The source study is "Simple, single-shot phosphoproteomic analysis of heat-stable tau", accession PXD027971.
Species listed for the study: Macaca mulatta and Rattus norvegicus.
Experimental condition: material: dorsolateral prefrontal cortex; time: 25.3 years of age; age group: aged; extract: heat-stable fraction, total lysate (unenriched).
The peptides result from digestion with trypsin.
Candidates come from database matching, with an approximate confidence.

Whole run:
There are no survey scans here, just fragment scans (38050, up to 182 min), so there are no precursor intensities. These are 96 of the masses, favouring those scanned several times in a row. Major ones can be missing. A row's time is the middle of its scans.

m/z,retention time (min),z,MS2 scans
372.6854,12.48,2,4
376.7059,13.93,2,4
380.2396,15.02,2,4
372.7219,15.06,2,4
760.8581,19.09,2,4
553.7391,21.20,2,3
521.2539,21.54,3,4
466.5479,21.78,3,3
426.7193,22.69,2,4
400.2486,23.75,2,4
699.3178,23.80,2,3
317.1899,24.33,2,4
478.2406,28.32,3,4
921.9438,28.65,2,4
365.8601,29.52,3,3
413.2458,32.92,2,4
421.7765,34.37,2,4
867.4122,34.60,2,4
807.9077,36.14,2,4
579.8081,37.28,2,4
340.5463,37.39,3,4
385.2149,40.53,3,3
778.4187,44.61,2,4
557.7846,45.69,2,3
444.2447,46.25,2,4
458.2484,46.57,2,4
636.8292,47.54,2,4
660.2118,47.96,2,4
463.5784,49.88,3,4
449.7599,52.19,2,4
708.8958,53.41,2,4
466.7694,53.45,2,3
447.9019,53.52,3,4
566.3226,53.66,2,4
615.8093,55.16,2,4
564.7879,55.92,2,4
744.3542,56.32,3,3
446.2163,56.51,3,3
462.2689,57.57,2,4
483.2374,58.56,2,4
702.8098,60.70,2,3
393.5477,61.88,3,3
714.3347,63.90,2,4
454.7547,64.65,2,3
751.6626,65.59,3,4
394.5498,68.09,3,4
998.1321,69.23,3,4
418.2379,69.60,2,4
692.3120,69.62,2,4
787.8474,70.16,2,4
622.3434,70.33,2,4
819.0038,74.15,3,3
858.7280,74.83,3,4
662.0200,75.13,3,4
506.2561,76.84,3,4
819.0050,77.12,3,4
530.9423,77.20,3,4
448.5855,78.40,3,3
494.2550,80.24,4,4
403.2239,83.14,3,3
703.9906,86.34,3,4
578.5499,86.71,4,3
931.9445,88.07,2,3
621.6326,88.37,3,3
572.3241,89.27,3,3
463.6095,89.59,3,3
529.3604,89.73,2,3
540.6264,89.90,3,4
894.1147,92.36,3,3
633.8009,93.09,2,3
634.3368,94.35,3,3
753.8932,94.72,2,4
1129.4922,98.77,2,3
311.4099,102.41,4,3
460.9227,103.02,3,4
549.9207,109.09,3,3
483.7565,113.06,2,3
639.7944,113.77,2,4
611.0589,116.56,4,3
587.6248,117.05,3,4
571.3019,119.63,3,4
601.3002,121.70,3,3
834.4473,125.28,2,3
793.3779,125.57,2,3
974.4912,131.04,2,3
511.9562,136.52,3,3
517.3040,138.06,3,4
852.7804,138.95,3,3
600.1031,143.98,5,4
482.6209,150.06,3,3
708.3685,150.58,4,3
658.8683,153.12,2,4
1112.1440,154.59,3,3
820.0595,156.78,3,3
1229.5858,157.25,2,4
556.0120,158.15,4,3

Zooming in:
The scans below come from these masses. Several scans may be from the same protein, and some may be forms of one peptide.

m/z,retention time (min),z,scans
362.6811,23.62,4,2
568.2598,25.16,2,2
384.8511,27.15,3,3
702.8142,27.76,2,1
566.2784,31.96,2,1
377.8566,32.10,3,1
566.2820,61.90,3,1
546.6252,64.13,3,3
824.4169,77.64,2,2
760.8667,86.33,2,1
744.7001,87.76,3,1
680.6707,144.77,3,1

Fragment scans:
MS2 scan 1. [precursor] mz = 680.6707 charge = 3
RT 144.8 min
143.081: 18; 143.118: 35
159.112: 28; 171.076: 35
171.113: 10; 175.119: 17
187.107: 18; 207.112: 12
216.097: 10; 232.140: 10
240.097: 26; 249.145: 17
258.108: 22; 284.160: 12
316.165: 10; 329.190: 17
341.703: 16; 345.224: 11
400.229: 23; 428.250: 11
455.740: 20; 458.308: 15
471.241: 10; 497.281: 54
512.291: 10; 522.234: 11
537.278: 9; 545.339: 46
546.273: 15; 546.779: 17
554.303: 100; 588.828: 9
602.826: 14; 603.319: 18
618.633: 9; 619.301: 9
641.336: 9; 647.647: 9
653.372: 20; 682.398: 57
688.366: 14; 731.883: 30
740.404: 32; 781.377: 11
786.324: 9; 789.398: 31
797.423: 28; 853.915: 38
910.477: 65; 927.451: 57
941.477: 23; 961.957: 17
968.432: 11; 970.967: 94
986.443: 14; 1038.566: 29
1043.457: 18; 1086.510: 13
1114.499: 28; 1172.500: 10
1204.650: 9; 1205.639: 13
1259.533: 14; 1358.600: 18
Fragment annotation: no ion series assigned
Peptide candidates: not identified

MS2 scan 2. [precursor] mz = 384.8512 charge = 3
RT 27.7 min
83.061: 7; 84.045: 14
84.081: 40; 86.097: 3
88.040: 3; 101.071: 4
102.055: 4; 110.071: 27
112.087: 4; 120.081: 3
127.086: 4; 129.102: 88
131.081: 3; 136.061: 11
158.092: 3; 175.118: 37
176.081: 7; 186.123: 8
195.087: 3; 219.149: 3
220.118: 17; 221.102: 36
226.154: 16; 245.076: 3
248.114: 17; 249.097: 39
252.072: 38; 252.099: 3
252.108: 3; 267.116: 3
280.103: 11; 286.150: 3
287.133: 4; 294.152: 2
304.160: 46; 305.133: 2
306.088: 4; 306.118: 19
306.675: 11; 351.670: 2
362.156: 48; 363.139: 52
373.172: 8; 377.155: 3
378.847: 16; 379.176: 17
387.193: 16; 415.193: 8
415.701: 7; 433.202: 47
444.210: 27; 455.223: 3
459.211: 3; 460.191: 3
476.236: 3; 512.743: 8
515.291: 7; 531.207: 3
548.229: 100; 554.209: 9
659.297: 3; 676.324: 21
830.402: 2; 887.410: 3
Fragment annotation:
ion	m/z
imm E-H2O	84.045
imm K-NH3	84.081
imm D	88.040
a(1)	101.071
imm E	102.055
imm H	110.071
imm R-NH3	112.087
y(1)-NH3	158.092
y(1)	175.118
internal-HG	195.087
internal-PK	226.154
internal-DE	245.076
b(2)-H2O	248.114
b(2)-NH3	249.097
internal-HGG	252.108
y(2)-H2O	286.150
y(2)-NH3	287.133
b(6)-H2O^2	294.152
y(2)	304.160
b(3)-H2O	305.133
b(3)-NH3	306.118
b(7)-H2O^2	351.670
b(4)-H2O	362.156
b(4)-NH3	363.139
internal-KDE	373.172
prec-H2O^3	378.847
prec-NH3^3	379.176
y(6)^2	387.193
y(3)-H2O	415.193
y(7)^2	415.701
y(3)	433.202
y(8)^2	444.210
b(5)-H2O	459.211
b(5)-NH3	460.191
y(9)^2	512.743
y(4)-NH3	531.207
y(4)	548.229
y(5)-NH3	659.297
y(5)	676.324
y(7)	830.402
y(8)	887.410
Peptide candidates:
- QHGGPKDEER	99%

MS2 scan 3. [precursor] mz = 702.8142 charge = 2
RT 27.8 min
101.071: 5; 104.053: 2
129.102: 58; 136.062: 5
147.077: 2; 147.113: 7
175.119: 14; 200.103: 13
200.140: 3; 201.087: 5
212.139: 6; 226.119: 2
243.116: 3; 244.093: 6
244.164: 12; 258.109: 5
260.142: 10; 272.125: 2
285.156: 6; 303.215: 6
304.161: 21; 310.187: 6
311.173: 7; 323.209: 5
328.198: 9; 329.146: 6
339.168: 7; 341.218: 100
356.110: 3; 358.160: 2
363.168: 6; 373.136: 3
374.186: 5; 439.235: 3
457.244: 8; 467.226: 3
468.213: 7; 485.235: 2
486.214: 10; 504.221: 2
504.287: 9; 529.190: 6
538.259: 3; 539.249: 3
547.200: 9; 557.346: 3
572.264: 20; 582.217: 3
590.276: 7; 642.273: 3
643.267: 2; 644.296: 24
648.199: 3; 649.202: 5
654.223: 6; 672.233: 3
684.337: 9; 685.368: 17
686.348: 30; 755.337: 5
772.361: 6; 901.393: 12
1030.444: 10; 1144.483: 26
Fragment annotation:
ion	m/z
imm Q	101.071
imm M	104.053
y(1)	175.119
b(2)-NH3	243.116
b(2)	260.142
y(2)	304.161
internal-NEE	373.136
b(3)	374.186
y(5)	644.296
y(6)-NH3	755.337
y(6)	772.361
y(7)	901.393
y(8)	1030.444
y(9)	1144.483
Peptide candidates:
- MKNEEQPQDER selected as M+1	99%

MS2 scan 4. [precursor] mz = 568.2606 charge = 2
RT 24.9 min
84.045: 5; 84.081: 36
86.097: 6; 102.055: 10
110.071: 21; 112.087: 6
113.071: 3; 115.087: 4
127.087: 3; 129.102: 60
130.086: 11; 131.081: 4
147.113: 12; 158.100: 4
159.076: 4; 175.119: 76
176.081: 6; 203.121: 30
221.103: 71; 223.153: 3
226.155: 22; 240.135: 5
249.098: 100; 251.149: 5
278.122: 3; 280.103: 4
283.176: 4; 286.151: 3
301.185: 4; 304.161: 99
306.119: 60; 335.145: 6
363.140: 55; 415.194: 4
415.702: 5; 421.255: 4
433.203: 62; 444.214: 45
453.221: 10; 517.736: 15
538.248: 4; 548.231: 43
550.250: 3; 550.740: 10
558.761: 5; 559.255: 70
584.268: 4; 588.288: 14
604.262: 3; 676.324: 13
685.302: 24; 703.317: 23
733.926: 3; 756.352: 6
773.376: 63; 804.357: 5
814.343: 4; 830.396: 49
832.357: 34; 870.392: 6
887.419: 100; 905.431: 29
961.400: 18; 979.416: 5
Relative to scan 2, the neutral mass is about 17.03 Da lighter. The peaks in common include scan 2's y(2), y(3), y(4), y(5), y(7), y(7)^2, y(8) and y(8)^2.
Fragment annotation:
ion	m/z
a(1)	84.045
imm K-NH3	84.081
imm E	102.055
imm H	110.071
imm R-NH3	112.087
y(1)	175.119
a(2)	221.103
internal-PK	226.155
b(2)	249.098
a(3)	278.122
internal-GPK	283.176
y(2)-H2O	286.151
y(2)	304.161
b(3)	306.119
a(4)	335.145
b(4)	363.140
y(3)-H2O	415.194
y(7)^2	415.702
y(3)	433.203
y(8)^2	444.214
y(4)	548.231
prec-H2O^2	559.255
b(6)	588.288
y(5)	676.324
b(7)-H2O	685.302
b(7)	703.317
y(6)-NH3	756.352
y(6)	773.376
a(8)	804.357
b(8)-H2O	814.343
y(7)	830.396
b(8)	832.357
y(8)-NH3	870.392
y(8)	887.419
b(9)	961.400
Peptide candidates:
- (-17.03)-QHGGPKDEER	99%

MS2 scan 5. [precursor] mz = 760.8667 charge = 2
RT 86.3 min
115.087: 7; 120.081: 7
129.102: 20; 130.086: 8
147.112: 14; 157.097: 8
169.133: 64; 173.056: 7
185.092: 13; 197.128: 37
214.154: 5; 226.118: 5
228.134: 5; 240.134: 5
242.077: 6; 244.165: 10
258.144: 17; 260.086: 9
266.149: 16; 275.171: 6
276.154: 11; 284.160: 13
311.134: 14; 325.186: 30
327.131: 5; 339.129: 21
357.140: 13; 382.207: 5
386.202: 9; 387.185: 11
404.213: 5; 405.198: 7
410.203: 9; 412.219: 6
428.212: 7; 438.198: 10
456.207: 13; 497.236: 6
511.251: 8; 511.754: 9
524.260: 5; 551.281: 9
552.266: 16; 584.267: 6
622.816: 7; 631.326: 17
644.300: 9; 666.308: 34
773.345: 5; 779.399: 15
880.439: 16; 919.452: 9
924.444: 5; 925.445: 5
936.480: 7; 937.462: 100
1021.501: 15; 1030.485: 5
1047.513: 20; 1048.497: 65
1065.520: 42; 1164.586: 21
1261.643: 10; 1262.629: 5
Fragment annotation:
ion	m/z
imm F	120.081
y(1)-H2O	129.102
y(1)-NH3	130.086
y(1)	147.112
internal-SP-CO	157.097
internal-PV-CO	169.133
b(2)	173.056
internal-SP	185.092
internal-PV	197.128
internal-VQ	228.134
b(3)-H2O	242.077
y(2)-NH3	258.144
b(3)	260.086
internal-SPV-H2O	266.149
y(2)	275.171
internal-SPV	284.160
internal-PVQ	325.186
b(4)-H2O	339.129
b(4)	357.140
internal-PVQG	382.207
y(3)-H2O	386.202
y(3)-NH3	387.185
y(3)	404.213
internal-SPVQ	412.219
a(5)	428.212
b(5)-H2O	438.198
b(5)	456.207
y(9)-H2O^2	524.260
y(4)	551.281
b(6)	584.267
y(11)-NH3^2	622.816
y(11)^2	631.326
y(5)	666.308
y(6)	779.399
y(7)	880.439
y(8)-H2O	919.452
y(8)	937.462
y(9)-H2O	1047.513
y(9)-NH3	1048.497
y(9)	1065.520
y(10)	1164.586
y(11)	1261.643
Peptide candidates:
- GDSPVQGTIN(+0.98)FEQK	70%
- GDSPVQGTINFEQ(+0.98)K	25%
Same sequence; the site is what is uncertain.

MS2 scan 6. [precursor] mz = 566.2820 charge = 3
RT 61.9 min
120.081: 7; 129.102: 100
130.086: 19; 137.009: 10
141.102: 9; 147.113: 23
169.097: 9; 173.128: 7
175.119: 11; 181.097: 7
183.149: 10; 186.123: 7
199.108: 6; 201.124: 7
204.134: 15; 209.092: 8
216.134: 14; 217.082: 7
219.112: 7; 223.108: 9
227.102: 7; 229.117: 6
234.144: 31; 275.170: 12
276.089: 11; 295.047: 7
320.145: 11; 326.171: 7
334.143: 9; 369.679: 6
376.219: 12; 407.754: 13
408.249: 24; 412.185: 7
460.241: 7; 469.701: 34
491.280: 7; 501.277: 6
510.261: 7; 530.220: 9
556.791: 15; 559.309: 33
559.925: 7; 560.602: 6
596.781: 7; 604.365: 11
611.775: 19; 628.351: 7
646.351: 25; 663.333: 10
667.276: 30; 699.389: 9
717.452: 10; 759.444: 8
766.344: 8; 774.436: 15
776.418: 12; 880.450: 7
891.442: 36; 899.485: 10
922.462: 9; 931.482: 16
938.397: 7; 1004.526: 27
Fragment annotation:
ion	m/z
y(1)-H2O	129.102
y(1)-NH3	130.086
y(1)	147.113
y(2)-H2O	186.123
y(2)	204.134
a(2)	217.082
y(3)	275.170
b(5)^2	334.143
y(4)	376.219
b(7)^2	412.185
b(8)^2	469.701
b(4)	530.220
prec-NH3^3	560.602
b(11)^2	611.775
y(7)	646.351
b(5)	667.276
b(6)	766.344
y(10)	931.482
b(8)	938.397
Peptide candidates:
- DEERHVGDLGNVTAGK	99%

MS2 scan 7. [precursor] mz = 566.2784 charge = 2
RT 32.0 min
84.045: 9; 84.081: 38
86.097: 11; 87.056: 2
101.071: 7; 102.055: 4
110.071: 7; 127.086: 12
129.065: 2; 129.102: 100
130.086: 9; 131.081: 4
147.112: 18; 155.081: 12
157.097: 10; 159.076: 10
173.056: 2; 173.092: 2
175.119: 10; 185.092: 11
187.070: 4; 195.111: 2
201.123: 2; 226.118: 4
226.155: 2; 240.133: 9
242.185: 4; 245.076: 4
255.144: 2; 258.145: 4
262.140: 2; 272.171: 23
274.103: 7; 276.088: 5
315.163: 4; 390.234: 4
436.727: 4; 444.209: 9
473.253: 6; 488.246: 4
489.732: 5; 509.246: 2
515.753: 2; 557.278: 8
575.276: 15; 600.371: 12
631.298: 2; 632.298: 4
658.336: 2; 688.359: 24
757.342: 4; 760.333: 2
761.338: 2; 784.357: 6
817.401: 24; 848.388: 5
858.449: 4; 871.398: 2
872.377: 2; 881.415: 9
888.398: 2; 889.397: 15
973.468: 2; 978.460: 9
Fragment annotation:
ion	m/z
imm E-H2O	84.045
imm K-NH3	84.081
imm L/I	86.097
imm E	102.055
y(1)-H2O	129.102
y(1)-NH3	130.086
a(2)	131.081
y(1)	147.112
b(2)	159.076
y(2)	262.140
b(3)	274.103
y(3)	390.234
y(9)^2	515.753
prec-H2O^2	557.278
y(5)	600.371
y(7)	858.449
Peptide candidates:
- TGDEEPLKDK	99%

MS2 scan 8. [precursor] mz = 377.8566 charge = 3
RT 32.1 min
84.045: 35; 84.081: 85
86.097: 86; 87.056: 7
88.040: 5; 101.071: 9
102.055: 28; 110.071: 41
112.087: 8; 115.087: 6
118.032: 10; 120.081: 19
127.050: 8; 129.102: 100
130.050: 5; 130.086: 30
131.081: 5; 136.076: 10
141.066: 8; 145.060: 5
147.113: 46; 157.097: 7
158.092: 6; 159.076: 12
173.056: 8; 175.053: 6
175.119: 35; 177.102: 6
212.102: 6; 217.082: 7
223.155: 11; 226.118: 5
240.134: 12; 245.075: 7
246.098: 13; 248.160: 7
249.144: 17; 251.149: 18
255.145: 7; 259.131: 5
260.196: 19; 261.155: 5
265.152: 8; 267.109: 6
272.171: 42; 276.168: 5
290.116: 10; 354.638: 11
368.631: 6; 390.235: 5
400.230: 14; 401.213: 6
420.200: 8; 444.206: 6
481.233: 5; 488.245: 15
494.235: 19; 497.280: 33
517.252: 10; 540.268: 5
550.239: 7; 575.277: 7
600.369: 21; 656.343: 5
The same neutral mass as scan 7, in a different charge state and at about the same time. The peaks in common include scan 7's b(2), y(1), y(3) and y(5).
Fragment annotation:
ion	m/z
imm E-H2O	84.045
imm K-NH3	84.081
imm L/I	86.097
imm D	88.040
imm E	102.055
y(1)-H2O	129.102
y(1)-NH3	130.086
a(2)	131.081
b(2)-H2O	141.066
y(1)	147.113
b(2)	159.076
y(3)	390.235
y(5)	600.369
Peptide candidates:
- TGDEEPLKDK	80%
- GEKELSSEPR	10%
The fragments do not clearly separate these candidates.

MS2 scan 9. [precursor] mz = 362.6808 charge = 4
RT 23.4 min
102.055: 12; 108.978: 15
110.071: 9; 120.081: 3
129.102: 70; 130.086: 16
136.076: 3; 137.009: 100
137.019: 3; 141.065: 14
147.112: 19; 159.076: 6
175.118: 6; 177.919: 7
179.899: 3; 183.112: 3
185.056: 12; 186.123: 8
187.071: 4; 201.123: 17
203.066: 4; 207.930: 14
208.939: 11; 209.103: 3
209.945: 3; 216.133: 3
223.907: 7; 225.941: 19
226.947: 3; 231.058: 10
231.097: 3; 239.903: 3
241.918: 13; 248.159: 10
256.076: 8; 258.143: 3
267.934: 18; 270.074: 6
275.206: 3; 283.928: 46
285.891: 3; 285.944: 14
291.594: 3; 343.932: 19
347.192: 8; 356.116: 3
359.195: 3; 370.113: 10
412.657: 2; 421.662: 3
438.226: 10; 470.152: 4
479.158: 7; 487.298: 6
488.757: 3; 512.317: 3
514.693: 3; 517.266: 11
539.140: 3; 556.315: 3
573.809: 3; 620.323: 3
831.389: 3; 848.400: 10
Fragment annotation:
ion	m/z
imm E	102.055
y(1)-H2O	129.102
y(1)-NH3	130.086
y(1)	147.112
a(2)	159.076
b(2)	187.071
y(2)	275.206
y(9)^2	488.757
y(10)^2	517.266
y(11)^2	573.809
y(5)	620.323
y(8)-NH3	831.389
Peptide candidates:
- ADDLGKGGNEESKK	90%

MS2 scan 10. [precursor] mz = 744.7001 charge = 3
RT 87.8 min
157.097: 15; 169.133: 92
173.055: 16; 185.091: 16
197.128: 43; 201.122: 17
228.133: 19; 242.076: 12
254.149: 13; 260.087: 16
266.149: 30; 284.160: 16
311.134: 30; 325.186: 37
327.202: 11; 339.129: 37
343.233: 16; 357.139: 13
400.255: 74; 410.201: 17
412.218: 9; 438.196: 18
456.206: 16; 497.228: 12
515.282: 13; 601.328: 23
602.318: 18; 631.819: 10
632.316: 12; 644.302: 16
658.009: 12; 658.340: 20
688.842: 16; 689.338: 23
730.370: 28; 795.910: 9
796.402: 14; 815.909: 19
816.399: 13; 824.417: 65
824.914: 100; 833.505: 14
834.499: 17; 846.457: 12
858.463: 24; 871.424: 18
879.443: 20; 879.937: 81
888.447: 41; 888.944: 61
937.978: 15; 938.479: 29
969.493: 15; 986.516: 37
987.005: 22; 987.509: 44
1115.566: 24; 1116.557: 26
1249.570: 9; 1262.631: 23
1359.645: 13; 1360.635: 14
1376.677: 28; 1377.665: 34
Fragment annotation:
ion	m/z
internal-SP-CO	157.097
internal-PV-CO	169.133
b(2)	173.055
internal-SP	185.091
internal-PV	197.128
internal-VQ	228.133
b(3)-H2O	242.076
internal-GPV	254.149
b(3)	260.087
internal-SPV-H2O	266.149
internal-SPV	284.160
internal-PVQ	325.186
b(4)-H2O	339.129
y(3)	343.233
b(4)	357.139
y(4)	400.255
internal-SPVQ	412.218
b(5)-H2O	438.196
b(5)	456.206
y(6)	601.328
y(11)^2	631.819
y(11)^2+i	632.316
y(18)^3	658.009
y(18)^3+i	658.340
y(12)^2	688.842
y(12)^2+i	689.338
y(7)	730.370
y(14)^2	795.910
y(15)-NH3^2	815.909
y(15)^2	824.417
y(15)^2+i	824.914
y(8)	858.463
y(16)-H2O^2	879.443
y(16)-NH3^2	879.937
y(16)^2	888.447
y(16)^2+i	888.944
y(17)^2	937.978
y(17)^2+i	938.479
y(9)-NH3	969.493
y(9)	986.516
y(10)	1115.566
y(11)	1262.631
y(12)-NH3	1359.645
y(12)	1376.677
Peptide candidates:
- GDSPVQGTINFEQKESNGPVK selected as M+1	75%
- GDSPVQ(+0.98)GTINFEQKESNGPVK	10%
A deamidated peptide is hard to tell from a heavier isotope of the unmodified one.

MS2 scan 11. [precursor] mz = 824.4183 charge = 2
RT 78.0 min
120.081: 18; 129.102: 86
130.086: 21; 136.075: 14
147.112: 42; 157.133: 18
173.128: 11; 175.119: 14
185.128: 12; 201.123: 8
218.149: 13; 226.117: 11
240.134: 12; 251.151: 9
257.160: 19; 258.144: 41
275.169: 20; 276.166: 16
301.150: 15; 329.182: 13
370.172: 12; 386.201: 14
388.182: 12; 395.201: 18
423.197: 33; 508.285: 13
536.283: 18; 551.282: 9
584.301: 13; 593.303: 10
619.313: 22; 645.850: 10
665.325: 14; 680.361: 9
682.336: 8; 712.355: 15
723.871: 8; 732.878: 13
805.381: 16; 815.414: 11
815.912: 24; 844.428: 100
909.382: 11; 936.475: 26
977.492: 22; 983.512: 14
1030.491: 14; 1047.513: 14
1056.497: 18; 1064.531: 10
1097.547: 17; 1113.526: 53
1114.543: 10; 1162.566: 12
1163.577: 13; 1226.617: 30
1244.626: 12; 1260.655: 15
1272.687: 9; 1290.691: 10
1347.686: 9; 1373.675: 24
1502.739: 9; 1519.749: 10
Fragment annotation:
ion	m/z
imm F	120.081
y(1)-H2O	129.102
y(1)-NH3	130.086
y(1)	147.112
y(2)-H2O	257.160
y(2)-NH3	258.144
y(2)	275.169
b(3)	301.150
internal-TIN	329.182
b(4)-H2O	370.172
y(3)-H2O	386.201
b(4)	388.182
y(4)	551.282
b(6)	584.301
y(5)	665.325
b(7)	712.355
prec-H2O^2	815.414
prec-NH3^2	815.912
y(8)	936.475
b(10)	983.512
y(9)-NH3	1047.513
y(9)	1064.531
b(11)	1097.547
b(12)-H2O	1226.617
b(12)	1244.626
y(11)	1260.655
y(12)	1347.686
b(13)	1373.675
y(14)	1519.749
Peptide candidates:
- KGDSPVQGTINFEQK	99%

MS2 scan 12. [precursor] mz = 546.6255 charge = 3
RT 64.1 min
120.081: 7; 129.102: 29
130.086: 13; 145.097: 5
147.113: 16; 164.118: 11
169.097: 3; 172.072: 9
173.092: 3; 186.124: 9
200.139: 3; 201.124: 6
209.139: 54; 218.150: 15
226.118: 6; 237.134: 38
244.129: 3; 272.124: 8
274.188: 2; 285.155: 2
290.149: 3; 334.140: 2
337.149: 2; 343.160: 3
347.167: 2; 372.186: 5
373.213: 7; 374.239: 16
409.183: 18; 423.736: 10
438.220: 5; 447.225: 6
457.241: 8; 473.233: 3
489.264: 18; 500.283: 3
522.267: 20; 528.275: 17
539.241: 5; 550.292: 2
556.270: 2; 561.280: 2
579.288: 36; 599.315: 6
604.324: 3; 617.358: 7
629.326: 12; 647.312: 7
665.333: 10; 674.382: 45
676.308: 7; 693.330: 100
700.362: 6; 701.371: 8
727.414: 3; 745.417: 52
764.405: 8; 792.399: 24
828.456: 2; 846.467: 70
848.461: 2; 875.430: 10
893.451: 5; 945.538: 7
Fragment annotation:
ion	m/z
y(1)-H2O	129.102
y(1)-NH3	130.086
internal-TA-CO	145.097
y(1)	147.113
internal-GN	172.072
internal-TA	173.092
internal-GK	186.124
y(2)-H2O	200.139
y(2)-NH3	201.124
a(2)	209.139
y(2)	218.150
b(2)	237.134
internal-KD	244.129
internal-VGD	272.124
internal-LGN	285.155
b(6)^2	290.149
internal-GDLG	343.160
b(7)^2	347.167
internal-GNVT	372.186
y(8)^2	373.213
y(4)	374.239
b(4)	409.183
y(9)^2	423.736
b(9)-H2O^2	438.220
b(9)^2	447.225
y(5)	489.264
b(5)	522.267
y(12)-NH3^2	550.292
b(6)-H2O	561.280
b(6)	579.288
y(6)	617.358
a(7)	665.333
y(7)	674.382
b(7)-NH3	676.308
b(7)	693.330
y(15)^2	701.371
y(8)-H2O	727.414
y(8)	745.417
a(8)	764.405
b(8)	792.399
y(9)-H2O	828.456
y(9)	846.467
b(9)-H2O	875.430
b(9)	893.451
y(10)	945.538
Peptide candidates:
- HVGDLGNVTAGKDGVAK	99%

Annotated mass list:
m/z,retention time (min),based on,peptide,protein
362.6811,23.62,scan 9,ADDLGKGGNEESKK,SOD1
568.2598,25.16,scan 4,(-17.03)-QHGGPKDEER,SOD1
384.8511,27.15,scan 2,QHGGPKDEER,SOD1
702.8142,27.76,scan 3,MKNEEQPQDER selected as M+1,TCEAL4
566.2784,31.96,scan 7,TGDEEPLKDK,a variant or close relative of TCEAL4
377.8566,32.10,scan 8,TGDEEPLKDK (uncertain),"a variant or close relative of TCEAL4, if the peptide is right"
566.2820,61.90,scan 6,DEERHVGDLGNVTAGK,SOD1
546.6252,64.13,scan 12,HVGDLGNVTAGKDGVAK,SOD1
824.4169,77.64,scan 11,KGDSPVQGTINFEQK,SOD1
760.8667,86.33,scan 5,GDSPVQGTIN(+0.98)FEQK (site uncertain),SOD1
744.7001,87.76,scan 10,GDSPVQGTINFEQKESNGPVK selected as M+1 (uncertain),SOD1
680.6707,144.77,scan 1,not assigned,-

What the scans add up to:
- Scans 2, 4, 5, 6, 9, 10, 11 and 12: 7 peptides of Superoxide dismutase [Cu-Zn] (SOD1, Q8HXQ0). These scans cover residues 10-31, 71-97 and 124-137 of its 154 residues.
- Scans 3 and 7: 2 peptides of Transcription elongation factor A like 4 (TCEAL4, F6WKV6) or of its close relatives. Scan 8 may belong here too.